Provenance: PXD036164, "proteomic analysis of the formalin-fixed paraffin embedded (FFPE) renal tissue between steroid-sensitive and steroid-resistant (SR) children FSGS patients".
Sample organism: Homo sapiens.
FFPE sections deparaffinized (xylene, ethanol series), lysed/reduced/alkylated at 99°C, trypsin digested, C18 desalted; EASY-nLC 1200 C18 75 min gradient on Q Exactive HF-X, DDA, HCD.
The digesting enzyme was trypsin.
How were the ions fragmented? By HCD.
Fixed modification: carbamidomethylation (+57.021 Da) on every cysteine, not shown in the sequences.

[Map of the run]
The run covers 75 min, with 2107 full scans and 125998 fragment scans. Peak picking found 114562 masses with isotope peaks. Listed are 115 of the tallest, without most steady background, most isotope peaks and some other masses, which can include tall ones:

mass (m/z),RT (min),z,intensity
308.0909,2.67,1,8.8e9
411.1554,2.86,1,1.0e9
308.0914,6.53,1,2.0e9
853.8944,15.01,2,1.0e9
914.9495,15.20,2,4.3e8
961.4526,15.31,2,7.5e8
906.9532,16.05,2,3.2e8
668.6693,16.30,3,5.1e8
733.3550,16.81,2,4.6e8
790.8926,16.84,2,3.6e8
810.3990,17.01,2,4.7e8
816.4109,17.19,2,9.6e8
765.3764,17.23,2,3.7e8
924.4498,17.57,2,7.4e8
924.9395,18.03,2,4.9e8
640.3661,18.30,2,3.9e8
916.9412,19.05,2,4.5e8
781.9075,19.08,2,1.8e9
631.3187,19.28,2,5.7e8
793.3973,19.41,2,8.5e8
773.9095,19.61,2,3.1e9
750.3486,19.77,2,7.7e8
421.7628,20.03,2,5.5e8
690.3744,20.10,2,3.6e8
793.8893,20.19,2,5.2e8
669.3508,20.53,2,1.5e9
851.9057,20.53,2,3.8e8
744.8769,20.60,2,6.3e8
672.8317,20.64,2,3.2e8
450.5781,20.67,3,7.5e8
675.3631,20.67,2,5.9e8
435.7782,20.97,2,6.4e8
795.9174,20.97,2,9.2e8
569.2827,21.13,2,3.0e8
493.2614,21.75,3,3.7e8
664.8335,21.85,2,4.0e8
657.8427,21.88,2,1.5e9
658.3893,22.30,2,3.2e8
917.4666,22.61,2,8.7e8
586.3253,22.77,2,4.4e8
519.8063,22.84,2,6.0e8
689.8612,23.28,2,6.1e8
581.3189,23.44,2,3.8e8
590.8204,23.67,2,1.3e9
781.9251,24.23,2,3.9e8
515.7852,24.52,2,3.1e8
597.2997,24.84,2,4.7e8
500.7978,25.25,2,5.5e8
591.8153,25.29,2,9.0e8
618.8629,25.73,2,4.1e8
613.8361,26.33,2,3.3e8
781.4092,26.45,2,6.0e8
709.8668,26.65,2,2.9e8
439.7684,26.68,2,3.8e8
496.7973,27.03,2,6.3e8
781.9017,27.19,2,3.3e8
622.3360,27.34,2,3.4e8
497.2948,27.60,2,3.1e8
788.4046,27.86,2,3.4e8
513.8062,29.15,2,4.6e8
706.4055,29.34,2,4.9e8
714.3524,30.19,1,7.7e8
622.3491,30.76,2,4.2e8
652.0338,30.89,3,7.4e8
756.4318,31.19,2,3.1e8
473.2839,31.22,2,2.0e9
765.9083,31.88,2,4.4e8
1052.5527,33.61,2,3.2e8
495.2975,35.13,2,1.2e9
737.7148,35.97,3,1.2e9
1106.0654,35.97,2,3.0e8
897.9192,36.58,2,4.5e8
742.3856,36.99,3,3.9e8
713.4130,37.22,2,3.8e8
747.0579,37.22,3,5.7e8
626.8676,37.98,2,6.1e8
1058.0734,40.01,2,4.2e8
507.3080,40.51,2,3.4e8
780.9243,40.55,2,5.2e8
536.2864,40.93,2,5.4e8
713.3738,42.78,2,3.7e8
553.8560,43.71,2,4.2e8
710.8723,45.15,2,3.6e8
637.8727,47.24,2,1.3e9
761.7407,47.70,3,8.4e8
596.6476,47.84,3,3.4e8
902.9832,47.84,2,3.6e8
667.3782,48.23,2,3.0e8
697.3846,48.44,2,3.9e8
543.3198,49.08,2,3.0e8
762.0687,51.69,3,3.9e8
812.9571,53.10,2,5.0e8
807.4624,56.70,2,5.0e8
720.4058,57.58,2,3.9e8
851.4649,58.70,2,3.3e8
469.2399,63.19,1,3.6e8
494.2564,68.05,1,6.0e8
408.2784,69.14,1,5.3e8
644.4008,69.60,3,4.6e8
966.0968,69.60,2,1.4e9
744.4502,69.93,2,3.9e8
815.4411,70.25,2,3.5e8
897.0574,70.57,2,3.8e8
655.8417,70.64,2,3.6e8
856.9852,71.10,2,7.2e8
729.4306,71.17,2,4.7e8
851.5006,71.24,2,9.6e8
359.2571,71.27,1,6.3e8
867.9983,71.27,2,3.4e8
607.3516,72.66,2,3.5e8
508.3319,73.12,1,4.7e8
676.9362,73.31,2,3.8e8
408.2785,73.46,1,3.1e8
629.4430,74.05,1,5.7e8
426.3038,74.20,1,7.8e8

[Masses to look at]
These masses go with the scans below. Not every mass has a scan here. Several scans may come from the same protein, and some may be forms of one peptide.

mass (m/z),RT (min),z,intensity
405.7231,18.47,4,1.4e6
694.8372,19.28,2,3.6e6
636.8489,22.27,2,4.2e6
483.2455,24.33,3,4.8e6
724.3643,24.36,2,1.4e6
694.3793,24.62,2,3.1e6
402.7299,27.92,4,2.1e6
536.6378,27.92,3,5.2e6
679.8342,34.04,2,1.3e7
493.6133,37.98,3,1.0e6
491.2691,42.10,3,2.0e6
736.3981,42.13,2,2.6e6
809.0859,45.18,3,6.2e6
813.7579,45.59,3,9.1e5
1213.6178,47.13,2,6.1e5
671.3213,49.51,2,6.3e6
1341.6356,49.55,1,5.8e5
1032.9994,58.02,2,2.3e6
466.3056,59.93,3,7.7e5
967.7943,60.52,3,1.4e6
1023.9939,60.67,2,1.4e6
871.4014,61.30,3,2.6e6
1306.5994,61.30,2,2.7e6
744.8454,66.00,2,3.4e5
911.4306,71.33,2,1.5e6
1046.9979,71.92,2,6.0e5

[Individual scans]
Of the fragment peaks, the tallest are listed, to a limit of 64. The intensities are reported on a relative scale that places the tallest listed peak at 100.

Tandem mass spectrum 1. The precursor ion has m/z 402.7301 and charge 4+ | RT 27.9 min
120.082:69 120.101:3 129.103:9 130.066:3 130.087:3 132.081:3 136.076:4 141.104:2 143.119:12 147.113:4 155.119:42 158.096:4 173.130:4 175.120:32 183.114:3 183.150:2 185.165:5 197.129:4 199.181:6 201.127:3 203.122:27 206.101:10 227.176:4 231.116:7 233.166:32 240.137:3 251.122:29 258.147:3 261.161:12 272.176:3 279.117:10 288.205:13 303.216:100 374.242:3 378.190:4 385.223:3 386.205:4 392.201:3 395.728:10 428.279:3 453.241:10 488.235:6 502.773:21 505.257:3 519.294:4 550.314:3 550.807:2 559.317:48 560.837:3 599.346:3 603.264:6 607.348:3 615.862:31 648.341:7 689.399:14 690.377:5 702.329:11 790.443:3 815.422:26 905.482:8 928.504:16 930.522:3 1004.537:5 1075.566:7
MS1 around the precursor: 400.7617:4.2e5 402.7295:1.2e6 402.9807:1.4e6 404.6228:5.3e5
Suggested sequence: VMFLLVDK[Methyl]ETDKR
Assignment confidence: 85%
Ion assignments: y1 (175.12), y2 (303.22), y4 (519.29), y5 (648.34), y6 (790.44), y6^2 (395.73), y7 (905.48), y7^2 (453.24), y8 (1004.54), y8^2 (502.77), y9^2 (559.32), y10^2 (615.86), y11^2 (689.40), b2 (231.12), b3 (378.19), y1-NH3 (158.10), y9-H2O^2 (550.31), y9-NH3^2 (550.81), y10-NH3^2 (607.35), a2 (203.12), internal LL-CO (199.18), internal LL (227.18), internal FL-CO (233.17), internal MF-CO (251.12), internal DK[Methyl] (258.15), internal FL (261.16), internal MF (279.12), internal MFL (392.20), internal DK[Methyl]ET (488.24), imm F (120.08)

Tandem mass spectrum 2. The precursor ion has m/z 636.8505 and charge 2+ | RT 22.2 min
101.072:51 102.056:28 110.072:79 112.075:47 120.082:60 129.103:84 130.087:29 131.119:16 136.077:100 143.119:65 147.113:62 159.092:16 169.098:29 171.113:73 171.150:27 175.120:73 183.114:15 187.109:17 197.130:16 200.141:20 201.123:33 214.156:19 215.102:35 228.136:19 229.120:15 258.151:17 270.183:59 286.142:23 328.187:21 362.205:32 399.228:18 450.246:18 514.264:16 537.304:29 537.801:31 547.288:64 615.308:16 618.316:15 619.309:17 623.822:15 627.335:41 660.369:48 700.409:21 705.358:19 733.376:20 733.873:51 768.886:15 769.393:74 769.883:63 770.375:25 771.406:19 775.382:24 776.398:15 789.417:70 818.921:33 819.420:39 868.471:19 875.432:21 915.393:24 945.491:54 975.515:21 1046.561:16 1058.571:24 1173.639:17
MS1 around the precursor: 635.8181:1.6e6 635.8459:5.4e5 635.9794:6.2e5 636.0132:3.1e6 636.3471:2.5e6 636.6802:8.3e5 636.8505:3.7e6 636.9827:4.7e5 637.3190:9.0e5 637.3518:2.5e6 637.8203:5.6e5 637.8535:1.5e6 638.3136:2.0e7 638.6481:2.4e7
Suggested sequence: VDLK[Formyl]ELGQSQK
Assignment confidence: 90%
Ion assignments: y1 (147.11), y3 (362.21), y5 (547.29), y6 (660.37), y7 (789.42), y8 (945.49), y9 (1058.57), b2 (215.10), b3 (328.19), y1-H2O (129.10), y1-NH3 (130.09), y7-H2O (771.41), a2 (187.11), internal LK[Formyl]E (399.23), imm Q (101.07), imm E (102.06)

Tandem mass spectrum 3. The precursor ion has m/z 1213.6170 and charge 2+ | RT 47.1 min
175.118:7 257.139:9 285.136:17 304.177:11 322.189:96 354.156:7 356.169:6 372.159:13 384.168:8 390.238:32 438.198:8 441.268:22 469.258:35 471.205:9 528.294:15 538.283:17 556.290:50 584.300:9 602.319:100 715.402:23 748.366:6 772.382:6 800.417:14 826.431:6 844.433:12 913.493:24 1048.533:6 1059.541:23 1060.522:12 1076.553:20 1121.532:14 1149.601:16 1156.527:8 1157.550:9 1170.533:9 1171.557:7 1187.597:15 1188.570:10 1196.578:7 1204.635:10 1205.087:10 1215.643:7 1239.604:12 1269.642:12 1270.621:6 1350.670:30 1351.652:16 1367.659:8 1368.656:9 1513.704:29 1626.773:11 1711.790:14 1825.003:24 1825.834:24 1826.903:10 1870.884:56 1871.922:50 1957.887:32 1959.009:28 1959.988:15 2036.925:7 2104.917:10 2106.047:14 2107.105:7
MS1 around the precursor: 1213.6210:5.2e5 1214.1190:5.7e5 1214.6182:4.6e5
Suggested sequence: LAHFSPFLYYQSQELPN[Deamidated]GSVK
Assignment confidence: 98%
Ion assignments: y4 (390.24), y6 (602.32), y7 (715.40), y8 (844.43), y10 (1059.54), y11 (1187.60), y12 (1350.67), y13 (1513.70), y14 (1626.77), y19^2 (1121.53), b3 (322.19), b4 (469.26), b5 (556.29), b7 (800.42), b8 (913.49), b9 (1076.55), b10 (1239.60), b11 (1367.66), b14 (1711.79), y6-H2O (584.30), y8-H2O (826.43), y13-H2O^2 (748.37), b3-H2O (304.18), b5-H2O (538.28), a5 (528.29), precursor-NH3^2 (1205.09), internal HF-CO (257.14), internal HF (285.14), b11+i (1368.66)

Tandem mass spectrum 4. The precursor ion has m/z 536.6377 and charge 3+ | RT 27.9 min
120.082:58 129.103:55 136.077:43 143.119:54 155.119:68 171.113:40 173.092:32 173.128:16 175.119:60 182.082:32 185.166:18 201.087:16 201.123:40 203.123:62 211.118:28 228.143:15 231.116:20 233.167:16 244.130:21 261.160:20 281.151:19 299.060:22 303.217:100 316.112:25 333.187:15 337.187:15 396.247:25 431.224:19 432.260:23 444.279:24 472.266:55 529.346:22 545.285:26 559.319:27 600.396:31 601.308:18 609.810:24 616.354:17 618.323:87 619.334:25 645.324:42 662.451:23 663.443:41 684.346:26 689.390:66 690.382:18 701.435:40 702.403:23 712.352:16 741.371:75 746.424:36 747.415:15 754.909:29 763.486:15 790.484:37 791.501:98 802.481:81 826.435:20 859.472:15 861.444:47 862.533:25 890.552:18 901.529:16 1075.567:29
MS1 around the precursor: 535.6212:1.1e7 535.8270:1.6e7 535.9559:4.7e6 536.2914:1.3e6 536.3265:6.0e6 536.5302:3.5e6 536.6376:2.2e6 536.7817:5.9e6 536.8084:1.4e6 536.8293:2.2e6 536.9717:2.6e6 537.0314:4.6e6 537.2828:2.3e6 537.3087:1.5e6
Suggested sequence: none found

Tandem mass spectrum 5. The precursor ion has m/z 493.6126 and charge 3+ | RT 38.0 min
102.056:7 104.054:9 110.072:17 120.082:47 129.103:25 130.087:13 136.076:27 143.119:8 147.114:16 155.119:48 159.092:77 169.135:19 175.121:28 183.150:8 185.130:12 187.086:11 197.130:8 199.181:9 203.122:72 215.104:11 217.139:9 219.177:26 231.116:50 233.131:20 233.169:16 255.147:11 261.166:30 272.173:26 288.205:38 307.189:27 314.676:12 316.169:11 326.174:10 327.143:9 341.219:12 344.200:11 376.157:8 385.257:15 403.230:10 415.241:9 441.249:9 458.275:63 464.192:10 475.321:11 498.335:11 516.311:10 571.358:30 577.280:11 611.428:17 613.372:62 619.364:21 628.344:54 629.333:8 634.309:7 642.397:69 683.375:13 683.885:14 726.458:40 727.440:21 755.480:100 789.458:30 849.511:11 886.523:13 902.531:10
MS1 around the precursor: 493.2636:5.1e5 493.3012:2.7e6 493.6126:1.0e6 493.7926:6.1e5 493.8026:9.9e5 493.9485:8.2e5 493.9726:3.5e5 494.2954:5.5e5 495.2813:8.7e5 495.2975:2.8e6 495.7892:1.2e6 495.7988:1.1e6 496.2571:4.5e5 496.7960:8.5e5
Suggested sequence: LPN[Deamidated]NHIGISFIPR
Assignment confidence: 65%
Lower-ranked matches: LPNN[Deamidated]HIGISFIPR, probability 20%
The peaks do not settle the modification site.
Ion assignments, assuming the first: y1 (175.12), y2 (272.17), y3 (385.26), y5 (619.36), y7 (789.46), y12^2 (683.38), b3 (326.17), b5 (577.28), y2-NH3 (255.15), a2 (183.15), imm H (110.07), imm F (120.08)

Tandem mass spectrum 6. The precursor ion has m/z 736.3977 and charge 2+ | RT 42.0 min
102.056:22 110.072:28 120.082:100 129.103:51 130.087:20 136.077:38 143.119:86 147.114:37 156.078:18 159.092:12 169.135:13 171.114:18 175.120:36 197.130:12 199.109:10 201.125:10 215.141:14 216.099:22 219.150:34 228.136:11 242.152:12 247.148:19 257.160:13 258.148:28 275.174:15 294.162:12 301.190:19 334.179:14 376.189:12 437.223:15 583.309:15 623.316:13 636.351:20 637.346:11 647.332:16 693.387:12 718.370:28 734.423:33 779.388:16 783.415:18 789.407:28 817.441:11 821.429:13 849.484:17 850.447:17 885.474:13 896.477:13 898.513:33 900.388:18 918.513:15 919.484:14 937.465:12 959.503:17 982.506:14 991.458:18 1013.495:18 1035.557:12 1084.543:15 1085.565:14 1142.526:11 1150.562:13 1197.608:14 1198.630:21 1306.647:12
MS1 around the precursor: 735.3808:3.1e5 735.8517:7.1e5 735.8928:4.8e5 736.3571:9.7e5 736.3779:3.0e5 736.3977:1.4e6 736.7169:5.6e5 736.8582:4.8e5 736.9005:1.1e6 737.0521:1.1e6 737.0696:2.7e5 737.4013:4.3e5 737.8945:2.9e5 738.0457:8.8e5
Suggested sequence: MK[Methyl]YWGVASFLQK
Assignment confidence: 85%
Ion assignments: y1 (147.11), y2 (275.17), y6 (693.39), y8 (849.48), y9 (1035.56), y10 (1198.63), b3 (437.22), b6 (779.39), b8 (937.47), b9 (1084.54), b10 (1197.61), y1-H2O (129.10), y1-NH3 (130.09), y2-H2O (257.16), y2-NH3 (258.15), internal GVA (228.14), imm F (120.08), imm Y (136.08), imm W (159.09)

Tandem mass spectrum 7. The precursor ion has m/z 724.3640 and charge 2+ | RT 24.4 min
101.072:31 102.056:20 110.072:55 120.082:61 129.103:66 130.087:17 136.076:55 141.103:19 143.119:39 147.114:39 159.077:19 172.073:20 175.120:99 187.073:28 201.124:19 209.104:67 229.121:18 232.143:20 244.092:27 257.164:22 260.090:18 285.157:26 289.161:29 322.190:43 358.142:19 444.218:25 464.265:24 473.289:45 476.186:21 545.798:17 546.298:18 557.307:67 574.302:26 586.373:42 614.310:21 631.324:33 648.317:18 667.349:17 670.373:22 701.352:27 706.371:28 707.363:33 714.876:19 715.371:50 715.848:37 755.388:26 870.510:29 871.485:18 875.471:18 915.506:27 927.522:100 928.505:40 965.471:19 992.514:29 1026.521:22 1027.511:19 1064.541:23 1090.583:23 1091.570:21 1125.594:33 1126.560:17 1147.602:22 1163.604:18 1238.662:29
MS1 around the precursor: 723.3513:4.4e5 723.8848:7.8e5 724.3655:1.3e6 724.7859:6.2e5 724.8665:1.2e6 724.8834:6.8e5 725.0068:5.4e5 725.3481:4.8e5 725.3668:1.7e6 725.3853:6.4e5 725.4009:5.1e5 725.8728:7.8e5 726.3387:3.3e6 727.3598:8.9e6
Suggested sequence: GENGYGFHLNAIR
Assignment confidence: 99%
Ion assignments: y1 (175.12), y4 (473.29), y5 (586.37), y7 (870.51), y8 (927.52), y8^2 (464.27), y9 (1090.58), y9^2 (545.80), y10 (1147.60), y10^2 (574.30), y11^2 (631.32), b2 (187.07), b4 (358.14), a2 (159.08), precursor-H2O^2 (715.37), precursor-NH3^2 (715.85), imm E (102.06), imm H (110.07), imm F (120.08), imm Y (136.08), y9^2+i (546.30)

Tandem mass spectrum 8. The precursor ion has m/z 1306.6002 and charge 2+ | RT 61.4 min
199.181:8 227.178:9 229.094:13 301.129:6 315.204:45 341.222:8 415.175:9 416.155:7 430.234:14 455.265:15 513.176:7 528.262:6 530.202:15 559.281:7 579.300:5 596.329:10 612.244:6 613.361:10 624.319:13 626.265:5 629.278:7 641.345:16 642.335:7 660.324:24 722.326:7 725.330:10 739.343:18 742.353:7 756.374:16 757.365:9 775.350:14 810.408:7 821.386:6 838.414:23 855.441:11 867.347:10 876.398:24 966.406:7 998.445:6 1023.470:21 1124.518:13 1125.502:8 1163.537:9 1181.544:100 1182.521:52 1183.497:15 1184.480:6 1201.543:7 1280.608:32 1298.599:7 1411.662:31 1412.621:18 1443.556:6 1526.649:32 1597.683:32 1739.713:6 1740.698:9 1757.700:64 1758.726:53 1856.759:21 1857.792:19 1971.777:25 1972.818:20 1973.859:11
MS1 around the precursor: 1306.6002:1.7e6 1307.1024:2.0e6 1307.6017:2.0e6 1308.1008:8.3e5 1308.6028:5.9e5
Suggested sequence: LLNNWDVCADMVGTFTDTEDPAK
Assignment confidence: 99%
Ion assignments: y3 (315.20), y4 (430.23), y5 (559.28), y6 (660.32), y7 (775.35), y8 (876.40), y9 (1023.47), y10 (1124.52), y11 (1181.54), y12 (1280.61), y13 (1411.66), y14 (1526.65), b2 (227.18), b3 (341.22), b4 (455.27), b5 (641.35), b6 (756.37), b7 (855.44), b10 (1201.54), y11-H2O (1163.54), y16-H2O (1739.71), y16-NH3 (1740.70), b5-NH3 (624.32), b6-NH3 (739.34), b7-NH3 (838.41), b8-NH3 (998.45), a2 (199.18), internal NN (229.09), internal NNW (415.18), internal LNNW (528.26), internal NNWD (530.20)

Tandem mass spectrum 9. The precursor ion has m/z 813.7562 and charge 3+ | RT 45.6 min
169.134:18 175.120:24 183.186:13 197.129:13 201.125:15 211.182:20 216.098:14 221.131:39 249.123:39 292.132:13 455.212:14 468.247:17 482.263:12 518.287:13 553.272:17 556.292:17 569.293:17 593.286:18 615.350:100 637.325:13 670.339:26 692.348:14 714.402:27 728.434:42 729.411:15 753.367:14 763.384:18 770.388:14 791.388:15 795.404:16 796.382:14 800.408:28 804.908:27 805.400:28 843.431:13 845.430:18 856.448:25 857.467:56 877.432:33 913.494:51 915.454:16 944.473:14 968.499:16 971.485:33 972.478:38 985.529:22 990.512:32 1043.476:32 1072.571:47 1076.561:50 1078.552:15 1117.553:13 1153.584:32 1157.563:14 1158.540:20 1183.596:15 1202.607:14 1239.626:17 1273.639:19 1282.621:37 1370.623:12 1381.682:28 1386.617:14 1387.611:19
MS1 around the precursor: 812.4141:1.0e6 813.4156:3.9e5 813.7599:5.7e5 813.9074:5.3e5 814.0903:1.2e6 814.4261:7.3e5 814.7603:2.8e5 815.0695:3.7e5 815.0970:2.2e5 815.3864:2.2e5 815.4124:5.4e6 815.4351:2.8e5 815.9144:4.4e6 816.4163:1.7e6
Suggested sequence: no confident match

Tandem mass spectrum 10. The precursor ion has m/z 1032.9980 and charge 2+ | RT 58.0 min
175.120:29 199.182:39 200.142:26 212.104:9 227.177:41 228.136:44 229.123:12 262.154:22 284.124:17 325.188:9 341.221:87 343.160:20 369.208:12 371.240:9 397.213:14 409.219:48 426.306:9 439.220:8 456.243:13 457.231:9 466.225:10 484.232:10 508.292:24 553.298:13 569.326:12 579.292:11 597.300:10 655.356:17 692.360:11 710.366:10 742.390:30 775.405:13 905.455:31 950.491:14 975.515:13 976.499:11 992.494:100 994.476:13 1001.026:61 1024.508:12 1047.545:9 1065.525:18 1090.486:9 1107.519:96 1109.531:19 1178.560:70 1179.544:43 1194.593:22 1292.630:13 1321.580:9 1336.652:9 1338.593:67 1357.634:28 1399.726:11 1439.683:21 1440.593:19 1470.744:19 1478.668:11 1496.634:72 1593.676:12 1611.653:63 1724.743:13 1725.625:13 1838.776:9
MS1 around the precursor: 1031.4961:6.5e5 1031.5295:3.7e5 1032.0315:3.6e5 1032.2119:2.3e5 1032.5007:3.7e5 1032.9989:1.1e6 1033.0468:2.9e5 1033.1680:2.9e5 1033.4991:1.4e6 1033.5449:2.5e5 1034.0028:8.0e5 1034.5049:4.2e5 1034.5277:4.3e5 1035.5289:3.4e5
Suggested sequence: LLNLDGTCADSYSFVFSR
Assignment confidence: 99%
Ion assignments: y1 (175.12), y2 (262.15), y3 (409.22), y4 (508.29), y5 (655.36), y6 (742.39), y7 (905.46), y8 (992.49), y9 (1107.52), y10 (1178.56), y11 (1338.59), y13 (1496.63), y14 (1611.65), y15 (1724.74), y16 (1838.78), b2 (227.18), b3 (341.22), b5 (569.33), y9-NH3 (1090.49), y14-H2O (1593.68), b7-NH3 (710.37), a2 (199.18), internal LN-CO (200.14), internal LN (228.14), internal NLD (343.16)

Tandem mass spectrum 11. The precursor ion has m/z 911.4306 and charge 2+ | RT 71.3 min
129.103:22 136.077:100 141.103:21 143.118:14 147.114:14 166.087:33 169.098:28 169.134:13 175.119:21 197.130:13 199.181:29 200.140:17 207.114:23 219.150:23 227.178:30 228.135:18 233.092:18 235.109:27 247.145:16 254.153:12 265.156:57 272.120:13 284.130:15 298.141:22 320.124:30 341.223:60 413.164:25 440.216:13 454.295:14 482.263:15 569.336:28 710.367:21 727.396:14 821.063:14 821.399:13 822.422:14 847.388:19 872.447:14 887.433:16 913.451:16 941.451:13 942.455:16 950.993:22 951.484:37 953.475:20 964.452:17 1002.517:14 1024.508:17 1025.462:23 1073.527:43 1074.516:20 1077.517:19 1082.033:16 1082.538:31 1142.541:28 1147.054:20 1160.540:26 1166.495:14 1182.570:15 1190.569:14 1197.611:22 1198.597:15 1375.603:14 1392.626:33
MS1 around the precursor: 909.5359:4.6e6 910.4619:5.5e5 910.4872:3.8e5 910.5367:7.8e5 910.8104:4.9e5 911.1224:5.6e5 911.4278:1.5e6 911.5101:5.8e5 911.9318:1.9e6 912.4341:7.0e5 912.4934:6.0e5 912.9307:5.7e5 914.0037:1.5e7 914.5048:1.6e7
Against scan 10, the neutral mass is about 243.13 Da lighter. Shared peaks include scan 10's b2, b3 and b5. Moved by the same mass: scan 10's y3 to 166.09 (y1 here), y4 to 265.16 (y2 here).
Suggested sequence: LLNLDGTCADSYSFVF
Assignment confidence: 99%
Ion assignments: y1 (166.09), y2 (265.16), b2 (227.18), b3 (341.22), b4 (454.30), b5 (569.34), b7 (727.40), b8 (887.43), b11 (1160.54), y2-H2O (247.15), b7-NH3 (710.37), b9-NH3 (941.45), b13-H2O (1392.63), a2 (199.18), imm Y (136.08)

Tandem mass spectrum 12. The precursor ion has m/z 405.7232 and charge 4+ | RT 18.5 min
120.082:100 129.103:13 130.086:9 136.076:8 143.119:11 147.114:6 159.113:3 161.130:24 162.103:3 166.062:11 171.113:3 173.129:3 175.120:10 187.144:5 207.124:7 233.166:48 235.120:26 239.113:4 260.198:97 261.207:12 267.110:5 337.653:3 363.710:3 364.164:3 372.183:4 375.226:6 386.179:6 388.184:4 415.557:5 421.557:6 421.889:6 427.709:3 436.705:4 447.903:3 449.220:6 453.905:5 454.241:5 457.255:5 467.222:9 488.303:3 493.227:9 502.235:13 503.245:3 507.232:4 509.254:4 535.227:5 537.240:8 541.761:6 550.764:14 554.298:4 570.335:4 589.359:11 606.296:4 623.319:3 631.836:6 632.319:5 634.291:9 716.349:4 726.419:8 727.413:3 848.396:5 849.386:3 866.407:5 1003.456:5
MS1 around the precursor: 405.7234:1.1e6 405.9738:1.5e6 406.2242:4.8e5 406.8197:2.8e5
Suggested sequence: no reliable match

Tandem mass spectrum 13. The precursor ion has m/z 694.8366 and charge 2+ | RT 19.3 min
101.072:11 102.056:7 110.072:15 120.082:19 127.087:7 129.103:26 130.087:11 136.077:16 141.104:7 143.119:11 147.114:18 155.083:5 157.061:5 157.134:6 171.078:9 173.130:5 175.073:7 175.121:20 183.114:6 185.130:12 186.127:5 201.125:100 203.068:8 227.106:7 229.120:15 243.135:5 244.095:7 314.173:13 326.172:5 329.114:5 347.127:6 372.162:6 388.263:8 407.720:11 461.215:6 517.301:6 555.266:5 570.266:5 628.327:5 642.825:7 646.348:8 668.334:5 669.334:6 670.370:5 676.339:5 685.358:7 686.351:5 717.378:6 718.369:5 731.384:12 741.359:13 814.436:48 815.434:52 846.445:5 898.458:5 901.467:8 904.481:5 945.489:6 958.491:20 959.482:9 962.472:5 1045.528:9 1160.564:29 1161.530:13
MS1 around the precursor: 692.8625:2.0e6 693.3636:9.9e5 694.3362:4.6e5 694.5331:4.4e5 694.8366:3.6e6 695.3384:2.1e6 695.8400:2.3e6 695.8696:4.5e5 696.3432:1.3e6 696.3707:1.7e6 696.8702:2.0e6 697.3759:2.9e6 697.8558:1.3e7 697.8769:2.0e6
Suggested sequence: DIDSGSPAEEAGLK
Assignment confidence: 99%
Ion assignments: y1 (147.11), y4 (388.26), y5 (517.30), y6 (646.35), y7 (717.38), y8 (814.44), y8^2 (407.72), y9 (901.47), y10 (958.49), y11 (1045.53), y12 (1160.56), b2 (229.12), y1-H2O (129.10), y1-NH3 (130.09), y6-H2O (628.33), a2 (201.13), internal DS-CO (175.07), internal DS (203.07), imm E (102.06)

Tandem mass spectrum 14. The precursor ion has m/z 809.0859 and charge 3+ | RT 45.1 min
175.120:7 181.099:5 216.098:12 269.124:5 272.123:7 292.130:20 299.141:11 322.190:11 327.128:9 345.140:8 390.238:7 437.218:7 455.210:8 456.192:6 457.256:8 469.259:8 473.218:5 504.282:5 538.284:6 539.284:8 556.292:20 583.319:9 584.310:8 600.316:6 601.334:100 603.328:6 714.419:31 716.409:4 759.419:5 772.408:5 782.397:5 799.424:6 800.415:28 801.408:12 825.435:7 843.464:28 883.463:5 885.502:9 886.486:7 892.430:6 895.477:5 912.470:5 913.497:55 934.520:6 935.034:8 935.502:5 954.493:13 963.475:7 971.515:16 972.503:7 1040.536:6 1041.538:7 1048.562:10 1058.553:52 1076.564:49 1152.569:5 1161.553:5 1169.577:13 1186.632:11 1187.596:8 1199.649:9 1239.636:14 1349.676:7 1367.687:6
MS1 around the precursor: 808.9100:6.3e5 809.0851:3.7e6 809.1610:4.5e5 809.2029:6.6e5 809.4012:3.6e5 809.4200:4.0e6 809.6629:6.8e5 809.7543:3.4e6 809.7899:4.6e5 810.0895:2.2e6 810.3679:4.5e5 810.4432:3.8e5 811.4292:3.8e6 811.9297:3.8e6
Against scan 3, the neutral mass is about 0.98 Da lighter. Shared peaks include scan 3's b3, b4, b5, b7, b8, b9, b11 and y4. Shifted by that mass: that scan's y6 to 601.33, y7 to 714.42, y8 to 843.46, y10 to 1058.55, y12 to 1349.68.
Suggested sequence: LAHFSPFLYYQSQELPNGSVK
Assignment confidence: 99%
Ion assignments: y4 (390.24), y5 (504.28), y6 (601.33), y7 (714.42), y8 (843.46), y9 (971.52), y10 (1058.55), y12 (1349.68), b3 (322.19), b4 (469.26), b5 (556.29), b7 (800.42), b8 (913.50), b8^2 (457.26), b9 (1076.56), b10 (1239.64), b11 (1367.69), y6-H2O (583.32), y6-NH3 (584.31), y9-NH3 (954.49), y10-H2O (1040.54), y10-NH3 (1041.54), y11-NH3 (1169.58), b5-H2O (538.28), b7-H2O (782.40), a8 (885.50), a9 (1048.56), internal QS (216.10), internal PNG (269.12), internal YQ (292.13), internal SQE (345.14)

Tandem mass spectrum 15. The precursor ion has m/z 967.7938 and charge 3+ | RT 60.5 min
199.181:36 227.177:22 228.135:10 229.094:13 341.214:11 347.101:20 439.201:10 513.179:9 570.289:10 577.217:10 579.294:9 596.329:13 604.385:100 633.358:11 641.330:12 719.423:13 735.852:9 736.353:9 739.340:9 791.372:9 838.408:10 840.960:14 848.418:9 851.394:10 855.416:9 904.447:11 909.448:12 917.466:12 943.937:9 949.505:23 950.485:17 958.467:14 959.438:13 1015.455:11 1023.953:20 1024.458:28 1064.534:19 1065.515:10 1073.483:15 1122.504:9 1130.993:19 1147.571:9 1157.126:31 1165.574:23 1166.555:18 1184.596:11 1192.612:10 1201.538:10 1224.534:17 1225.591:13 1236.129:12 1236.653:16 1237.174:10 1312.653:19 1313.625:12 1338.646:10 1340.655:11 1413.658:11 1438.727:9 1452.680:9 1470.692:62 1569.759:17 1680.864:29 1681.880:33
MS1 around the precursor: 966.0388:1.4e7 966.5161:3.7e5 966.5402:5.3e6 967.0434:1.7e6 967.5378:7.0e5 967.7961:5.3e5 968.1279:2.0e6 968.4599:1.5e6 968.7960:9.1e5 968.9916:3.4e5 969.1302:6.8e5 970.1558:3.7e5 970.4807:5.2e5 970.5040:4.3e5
Against scan 8, this peptide measures about 289.17 Da heavier. Shared peaks include that scan's b2, b3, b5 and b10. Shifted by that mass: scan 8's y3 to 604.39 (y5 here), y6 to 949.51 (y8 here), y7 to 1064.53 (y9 here), y8 to 1165.57 (y10 here), y9 to 1312.65 (y11 here).
Suggested sequence: LLNNWDVCADMVGTFTDTEDPAK[Methyl]FK
Assignment confidence: 75%
Lower-ranked matches: LLNNWDVCADMVGTFTDTEDPAKFK[Methyl], probability 5%
The peaks do not settle the modification site.
Ion assignments, assuming the first: y5 (604.39), y8 (949.51), y9 (1064.53), y10 (1165.57), y11 (1312.65), y12 (1413.66), y13 (1470.69), y13^2 (735.85), y14 (1569.76), y17^2 (943.94), y18^2 (1023.95), y19^2 (1073.48), y20^2 (1130.99), b2 (227.18), b3 (341.21), b5 (641.33), b7 (855.42), b8 (1015.46), b10 (1201.54), y10-H2O (1147.57), y13-H2O (1452.68), y20-NH3^2 (1122.50), b6-NH3 (739.34), b7-NH3 (838.41), a2 (199.18), internal CAD (347.10), y13^2+i (736.35), y18^2+i (1024.46)

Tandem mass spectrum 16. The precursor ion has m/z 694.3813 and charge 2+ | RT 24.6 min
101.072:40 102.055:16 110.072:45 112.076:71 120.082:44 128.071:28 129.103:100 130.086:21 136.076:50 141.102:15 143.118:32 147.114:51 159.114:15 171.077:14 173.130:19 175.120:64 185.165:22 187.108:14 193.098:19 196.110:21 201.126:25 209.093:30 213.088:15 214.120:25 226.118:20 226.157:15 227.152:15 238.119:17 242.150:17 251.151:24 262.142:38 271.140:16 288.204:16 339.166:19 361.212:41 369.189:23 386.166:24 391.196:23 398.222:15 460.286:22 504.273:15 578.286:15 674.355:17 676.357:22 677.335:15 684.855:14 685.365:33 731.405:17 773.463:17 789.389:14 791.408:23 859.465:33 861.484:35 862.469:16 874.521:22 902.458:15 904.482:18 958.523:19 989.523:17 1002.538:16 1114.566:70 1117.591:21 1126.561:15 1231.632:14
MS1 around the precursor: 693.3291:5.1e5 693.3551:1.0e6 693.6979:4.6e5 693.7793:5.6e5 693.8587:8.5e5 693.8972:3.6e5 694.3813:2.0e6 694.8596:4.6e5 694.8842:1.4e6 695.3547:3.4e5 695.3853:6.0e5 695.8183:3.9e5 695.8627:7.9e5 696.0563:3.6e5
Suggested sequence: K[Formyl]GGDQTSLLVVDK
Assignment confidence: 90%
Ion assignments: y1 (147.11), y2 (262.14), y3 (361.21), y4 (460.29), y7 (773.46), y8 (874.52), y10 (1117.59), y12 (1231.63), b2 (214.12), b3 (271.14), b4 (386.17), y1-NH3 (130.09), b2-H2O (196.11), a1 (129.10), precursor-H2O^2 (685.37), imm Q (101.07)

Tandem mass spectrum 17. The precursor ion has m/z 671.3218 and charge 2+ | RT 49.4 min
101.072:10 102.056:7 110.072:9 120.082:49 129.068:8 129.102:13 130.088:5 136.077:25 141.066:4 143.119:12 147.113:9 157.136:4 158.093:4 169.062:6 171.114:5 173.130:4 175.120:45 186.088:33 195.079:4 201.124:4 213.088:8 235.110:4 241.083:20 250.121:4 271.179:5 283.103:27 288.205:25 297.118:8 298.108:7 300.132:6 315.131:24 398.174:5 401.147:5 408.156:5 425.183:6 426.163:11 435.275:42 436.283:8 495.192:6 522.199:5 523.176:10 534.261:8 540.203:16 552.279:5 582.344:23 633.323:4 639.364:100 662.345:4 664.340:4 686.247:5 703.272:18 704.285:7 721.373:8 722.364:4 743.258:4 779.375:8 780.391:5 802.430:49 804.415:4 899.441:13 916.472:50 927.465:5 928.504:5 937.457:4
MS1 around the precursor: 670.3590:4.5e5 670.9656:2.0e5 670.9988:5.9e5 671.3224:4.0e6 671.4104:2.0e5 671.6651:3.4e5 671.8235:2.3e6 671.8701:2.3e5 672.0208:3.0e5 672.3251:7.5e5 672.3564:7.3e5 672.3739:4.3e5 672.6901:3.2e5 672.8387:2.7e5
Suggested sequence: [Gln->pyro-Glu]-QEGQNYGFFLR
Assignment confidence: 99%
Ion assignments: y1 (175.12), y2 (288.21), y3 (435.28), y4 (582.34), y5 (639.36), y6 (802.43), y7 (916.47), b2 (241.08), b3 (298.11), b4 (426.16), b5 (540.20), b6 (703.27), y1-NH3 (158.09), y2-NH3 (271.18), y7-NH3 (899.44), b4-H2O (408.16), b5-H2O (522.20), b5-NH3 (523.18), b6-NH3 (686.25), a2 (213.09), internal GQ (186.09), internal GQN (300.13), internal EGQ (315.13), imm Q (101.07), imm E (102.06), imm F (120.08), imm Y (136.08)

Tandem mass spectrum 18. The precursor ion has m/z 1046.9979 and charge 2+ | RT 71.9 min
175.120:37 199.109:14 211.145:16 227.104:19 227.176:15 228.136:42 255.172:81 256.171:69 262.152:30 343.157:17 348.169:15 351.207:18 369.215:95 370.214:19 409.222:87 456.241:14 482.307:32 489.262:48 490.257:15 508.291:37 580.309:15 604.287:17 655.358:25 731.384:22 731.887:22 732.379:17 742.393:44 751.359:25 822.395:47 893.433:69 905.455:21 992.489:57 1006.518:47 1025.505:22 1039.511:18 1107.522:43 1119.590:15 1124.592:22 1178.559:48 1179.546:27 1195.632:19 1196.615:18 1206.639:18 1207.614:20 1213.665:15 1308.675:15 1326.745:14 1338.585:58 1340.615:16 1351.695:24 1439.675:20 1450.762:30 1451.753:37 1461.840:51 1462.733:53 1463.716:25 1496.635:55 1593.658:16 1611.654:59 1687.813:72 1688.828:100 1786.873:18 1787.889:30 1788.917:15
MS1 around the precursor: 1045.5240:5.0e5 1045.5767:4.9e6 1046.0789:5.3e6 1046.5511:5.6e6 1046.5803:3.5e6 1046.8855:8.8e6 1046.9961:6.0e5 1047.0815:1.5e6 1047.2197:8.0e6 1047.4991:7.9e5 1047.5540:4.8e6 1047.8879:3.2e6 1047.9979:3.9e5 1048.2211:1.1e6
Relative to scan 10, this peptide measures about 28.00 Da heavier. Recurring here: scan 10's y4, y5, y6, y7, y8, y9, y10 and y11. Moved by the same mass: scan 10's b2 to 255.17, b3 to 369.22.
Suggested sequence: [Formyl]-LLNLDGTCADSYSFVFSR
Assignment confidence: 85%
Ion assignments: y1 (175.12), y2 (262.15), y3 (409.22), y4 (508.29), y5 (655.36), y6 (742.39), y7 (905.46), y8 (992.49), y9 (1107.52), y10 (1178.56), y11 (1338.59), b2 (255.17), b3 (369.22), b3-H2O (351.21), a2 (227.18)

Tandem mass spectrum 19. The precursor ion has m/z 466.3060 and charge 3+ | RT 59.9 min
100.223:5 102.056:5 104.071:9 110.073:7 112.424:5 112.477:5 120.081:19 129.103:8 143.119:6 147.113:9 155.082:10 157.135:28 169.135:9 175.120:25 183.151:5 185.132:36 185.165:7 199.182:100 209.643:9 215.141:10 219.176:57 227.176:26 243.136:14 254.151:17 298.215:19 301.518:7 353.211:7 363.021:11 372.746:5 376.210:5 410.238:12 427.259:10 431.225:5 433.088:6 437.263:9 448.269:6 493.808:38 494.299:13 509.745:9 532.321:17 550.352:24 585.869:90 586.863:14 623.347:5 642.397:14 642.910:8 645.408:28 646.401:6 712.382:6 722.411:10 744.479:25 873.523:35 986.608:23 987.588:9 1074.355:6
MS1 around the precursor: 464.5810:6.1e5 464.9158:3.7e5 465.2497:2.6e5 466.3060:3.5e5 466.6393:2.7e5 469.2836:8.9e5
Suggested sequence: LIALLEVLSQK[Methyl]R
Assignment confidence: 85%
Ion assignments: y1 (175.12), y4 (532.32), y5 (645.41), y6 (744.48), y6^2 (372.75), y7 (873.52), y7^2 (437.26), y8 (986.61), y8^2 (493.81), y9^2 (550.35), y10^2 (585.87), b2 (227.18), b3 (298.22), a2 (199.18), internal IA-CO (157.14), internal IA (185.13), internal LE-CO (215.14), internal LE (243.14), internal ALLE (427.26), imm E (102.06)

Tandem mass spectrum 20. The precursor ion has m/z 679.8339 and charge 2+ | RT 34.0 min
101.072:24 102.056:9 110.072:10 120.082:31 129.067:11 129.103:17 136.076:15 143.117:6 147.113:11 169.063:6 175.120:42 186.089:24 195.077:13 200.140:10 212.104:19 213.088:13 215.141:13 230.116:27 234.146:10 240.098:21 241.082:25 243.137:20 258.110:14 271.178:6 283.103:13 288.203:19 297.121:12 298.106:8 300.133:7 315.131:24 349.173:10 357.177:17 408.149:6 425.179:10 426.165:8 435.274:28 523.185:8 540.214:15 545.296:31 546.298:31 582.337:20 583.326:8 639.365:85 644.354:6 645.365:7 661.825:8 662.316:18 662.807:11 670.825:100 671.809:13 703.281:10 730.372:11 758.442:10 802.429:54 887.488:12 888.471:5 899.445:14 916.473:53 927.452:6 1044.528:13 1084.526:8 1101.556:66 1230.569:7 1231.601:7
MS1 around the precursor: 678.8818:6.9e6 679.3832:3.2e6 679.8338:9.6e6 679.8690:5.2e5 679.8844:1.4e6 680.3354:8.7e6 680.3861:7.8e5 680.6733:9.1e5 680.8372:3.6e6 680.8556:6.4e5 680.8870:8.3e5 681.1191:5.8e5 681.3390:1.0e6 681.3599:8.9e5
Compared with scan 17, this peptide measures about 17.02 Da heavier. Shared peaks include that scan's y1, y2, y3, y4, y5, y6 and y7. Moved by the same mass: that scan's b2 to 258.11, b3 to 315.13.
Suggested sequence: QEGQNYGFFLR
Assignment confidence: 99%
Ion assignments: y1 (175.12), y2 (288.20), y3 (435.27), y4 (582.34), y5 (639.37), y6 (802.43), y7 (916.47), y8 (1044.53), y9 (1101.56), b2 (258.11), b3 (315.13), y2-NH3 (271.18), y7-NH3 (899.45), y9-NH3 (1084.53), b2-H2O (240.10), b2-NH3 (241.08), b3-H2O (297.12), b3-NH3 (298.11), b4-H2O (425.18), b4-NH3 (426.17), b5-NH3 (540.21), b6-NH3 (703.28), a1 (101.07), a2 (230.12), precursor-H2O^2 (670.83), internal GQ (186.09), internal GQN (300.13), imm E (102.06), imm F (120.08), imm Y (136.08)

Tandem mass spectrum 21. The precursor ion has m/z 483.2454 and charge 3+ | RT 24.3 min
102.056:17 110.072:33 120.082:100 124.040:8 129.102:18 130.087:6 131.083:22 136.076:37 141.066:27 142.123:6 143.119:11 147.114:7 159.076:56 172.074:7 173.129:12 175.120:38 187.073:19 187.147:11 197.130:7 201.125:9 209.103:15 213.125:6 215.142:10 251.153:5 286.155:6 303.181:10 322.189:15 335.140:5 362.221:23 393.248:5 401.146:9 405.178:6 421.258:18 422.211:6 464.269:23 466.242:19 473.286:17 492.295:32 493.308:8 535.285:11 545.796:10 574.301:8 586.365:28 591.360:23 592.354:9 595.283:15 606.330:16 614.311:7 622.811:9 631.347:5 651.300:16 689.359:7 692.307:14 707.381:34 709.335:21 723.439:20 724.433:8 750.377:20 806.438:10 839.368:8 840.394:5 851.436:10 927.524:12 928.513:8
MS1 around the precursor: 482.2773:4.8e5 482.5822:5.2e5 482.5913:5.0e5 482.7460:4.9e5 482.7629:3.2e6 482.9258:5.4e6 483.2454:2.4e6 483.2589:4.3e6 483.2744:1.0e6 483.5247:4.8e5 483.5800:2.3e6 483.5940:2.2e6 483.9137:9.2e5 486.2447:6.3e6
Same neutral mass as scan 7, at another charge and at about the same time. Recurring here: that scan's b2, y1, y4, y5, y8, y8^2, y9^2 and y10^2.
Suggested sequence: GENGYGFHLNAIR
Assignment confidence: 99%
Ion assignments: y1 (175.12), y4 (473.29), y5 (586.37), y6 (723.44), y6^2 (362.22), y8 (927.52), y8^2 (464.27), y9^2 (545.80), y10^2 (574.30), b2 (187.07), y11-NH3^2 (622.81), a2 (159.08), internal NG (172.07), internal HL (251.15), internal NGY (335.14), imm E (102.06), imm H (110.07), imm F (120.08), imm Y (136.08)
Likely also present: AHLVAVFNEYQR/3 at m/z 482.93, with b2 (209.10), y2 (303.18), b3 (322.19), b4 (421.26), y3 (466.24), b5 (492.30), y5 (709.34)

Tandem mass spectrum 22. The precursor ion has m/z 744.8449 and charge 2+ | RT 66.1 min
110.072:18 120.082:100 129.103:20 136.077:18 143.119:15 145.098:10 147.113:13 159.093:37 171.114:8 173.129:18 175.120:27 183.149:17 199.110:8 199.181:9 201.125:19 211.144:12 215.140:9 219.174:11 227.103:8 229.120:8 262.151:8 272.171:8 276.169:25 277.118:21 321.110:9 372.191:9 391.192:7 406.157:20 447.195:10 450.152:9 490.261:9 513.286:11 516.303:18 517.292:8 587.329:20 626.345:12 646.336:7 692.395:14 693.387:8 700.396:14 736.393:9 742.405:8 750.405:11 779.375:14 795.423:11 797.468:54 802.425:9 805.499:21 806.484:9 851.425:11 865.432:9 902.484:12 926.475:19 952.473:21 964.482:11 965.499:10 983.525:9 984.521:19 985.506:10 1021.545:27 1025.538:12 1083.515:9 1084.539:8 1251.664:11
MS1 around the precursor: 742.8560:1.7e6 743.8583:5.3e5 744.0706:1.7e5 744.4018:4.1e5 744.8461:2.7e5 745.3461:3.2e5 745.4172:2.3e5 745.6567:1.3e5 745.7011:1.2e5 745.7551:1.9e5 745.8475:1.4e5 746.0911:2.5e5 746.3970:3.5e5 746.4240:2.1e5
Suggested sequence: [Formyl]-TFEMSDFIVDTR
Assignment confidence: 85%
Ion assignments: y1 (175.12), y2 (276.17), y3 (391.19), y4 (490.26), y6 (750.41), y7 (865.43), y8 (952.47), y9 (1083.52), b2 (277.12), b3 (406.16), imm F (120.08)

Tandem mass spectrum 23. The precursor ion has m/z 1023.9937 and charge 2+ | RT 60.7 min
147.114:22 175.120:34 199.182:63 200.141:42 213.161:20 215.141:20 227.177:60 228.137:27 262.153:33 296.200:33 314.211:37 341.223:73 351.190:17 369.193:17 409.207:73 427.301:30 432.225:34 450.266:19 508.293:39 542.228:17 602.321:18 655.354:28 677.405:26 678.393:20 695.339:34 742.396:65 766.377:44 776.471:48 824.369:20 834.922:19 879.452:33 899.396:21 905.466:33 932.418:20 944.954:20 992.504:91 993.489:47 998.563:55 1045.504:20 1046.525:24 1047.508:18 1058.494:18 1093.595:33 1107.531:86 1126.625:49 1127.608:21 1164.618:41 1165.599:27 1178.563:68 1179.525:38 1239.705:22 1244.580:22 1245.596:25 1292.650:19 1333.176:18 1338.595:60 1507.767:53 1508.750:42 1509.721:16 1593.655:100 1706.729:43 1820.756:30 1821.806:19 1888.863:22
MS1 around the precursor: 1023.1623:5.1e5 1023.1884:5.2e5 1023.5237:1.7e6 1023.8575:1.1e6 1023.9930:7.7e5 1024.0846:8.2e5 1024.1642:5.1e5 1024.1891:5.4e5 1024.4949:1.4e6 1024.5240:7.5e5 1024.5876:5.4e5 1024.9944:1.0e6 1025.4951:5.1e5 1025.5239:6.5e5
Against scan 10, this peptide measures about 18.01 Da lighter. Shared peaks include that scan's y4, y5, y6, y7, y8, y9, y10 and y11. Shifted by that mass: that scan's y14 to 1593.66, y15 to 1706.73, y16 to 1820.76.
Suggested sequence: LLNLD[Dehydrated]GTCADSYSFVFSR
Assignment confidence: 60%
Lower-ranked matches: LLNLDGT[Dehydrated]CADSYSFVFSR, probability 25%
The peaks do not settle the modification site.
Ion assignments, assuming the first: y1 (175.12), y2 (262.15), y4 (508.29), y5 (655.35), y6 (742.40), y7 (905.47), y8 (992.50), y9 (1107.53), y10 (1178.56), y11 (1338.60), y14 (1593.66), y15 (1706.73), y16 (1820.76), b2 (227.18), b3 (341.22), a2 (199.18)

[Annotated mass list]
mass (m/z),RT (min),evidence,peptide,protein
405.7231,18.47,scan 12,unlabelled,-
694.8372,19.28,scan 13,DIDSGSPAEEAGLK,PDZK1 (or a close relative)
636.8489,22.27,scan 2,VDLK[Formyl]ELGQSQK,PDZK1
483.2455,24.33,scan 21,GENGYGFHLNAIR,PDZK1 (or a close relative)
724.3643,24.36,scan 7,GENGYGFHLNAIR,PDZK1 (or a close relative)
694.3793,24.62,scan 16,K[Formyl]GGDQTSLLVVDK,PDZK1 (or a close relative)
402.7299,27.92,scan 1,VMFLLVDK[Methyl]ETDKR,PDZK1 (or a close relative)
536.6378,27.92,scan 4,unlabelled,-
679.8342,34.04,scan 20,QEGQNYGFFLR,PDZK1
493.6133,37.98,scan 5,LPN[Deamidated]NHIGISFIPR (site uncertain),FLNB
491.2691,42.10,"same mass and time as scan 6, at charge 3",MK[Methyl]YWGVASFLQK,RBP4
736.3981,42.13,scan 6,MK[Methyl]YWGVASFLQK,RBP4
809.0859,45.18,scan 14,LAHFSPFLYYQSQELPNGSVK,PDZK1 (or a close relative)
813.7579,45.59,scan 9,unlabelled,-
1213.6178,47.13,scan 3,LAHFSPFLYYQSQELPN[Deamidated]GSVK,PDZK1 (or a close relative)
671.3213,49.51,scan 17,[Gln->pyro-Glu]-QEGQNYGFFLR,PDZK1
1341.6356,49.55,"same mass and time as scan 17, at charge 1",[Gln->pyro-Glu]-QEGQNYGFFLR,PDZK1
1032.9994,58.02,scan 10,LLNLDGTCADSYSFVFSR,RBP4
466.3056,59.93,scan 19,LIALLEVLSQK[Methyl]R,FLNB (or a close relative)
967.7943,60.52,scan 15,LLNNWDVCADMVGTFTDTEDPAK[Methyl]FK (site uncertain),RBP4
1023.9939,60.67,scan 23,LLNLD[Dehydrated]GTCADSYSFVFSR (site uncertain),RBP4
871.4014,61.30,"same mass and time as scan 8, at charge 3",LLNNWDVCADMVGTFTDTEDPAK,RBP4
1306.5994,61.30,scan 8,LLNNWDVCADMVGTFTDTEDPAK,RBP4
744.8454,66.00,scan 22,[Formyl]-TFEMSDFIVDTR,FLNB
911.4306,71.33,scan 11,LLNLDGTCADSYSFVF,RBP4
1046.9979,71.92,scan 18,[Formyl]-LLNLDGTCADSYSFVFSR,RBP4

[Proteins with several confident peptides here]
- Scans 1, 2, 3, 7, 13, 14, 16, 17, 20 and 21: 7 peptides of Na(+)/H(+) exchange regulatory cofactor NHE-RF3 (PDZK1, Q5T2W1). These scans cover residues 15-25, 100-110, 207-219, 270-283, 310-322, 330-350 and 384-396 of its 519 residues. 5 of the peptides could also come from a close relative.
- Scans 5, 19 and 22: 3 peptides of Filamin-B (FLNB, O75369). These scans cover residues 50-61, 1957-1969 and 2017-2028 of its 2602 residues. 1 of the peptides could also come from a close relative.
- Scans 6, 8, 10, 11, 15, 18 and 23: 5 peptides of Retinol-binding protein 4 (RBP4, P02753). These scans cover residues 81-117 and 140-157 of its 201 residues.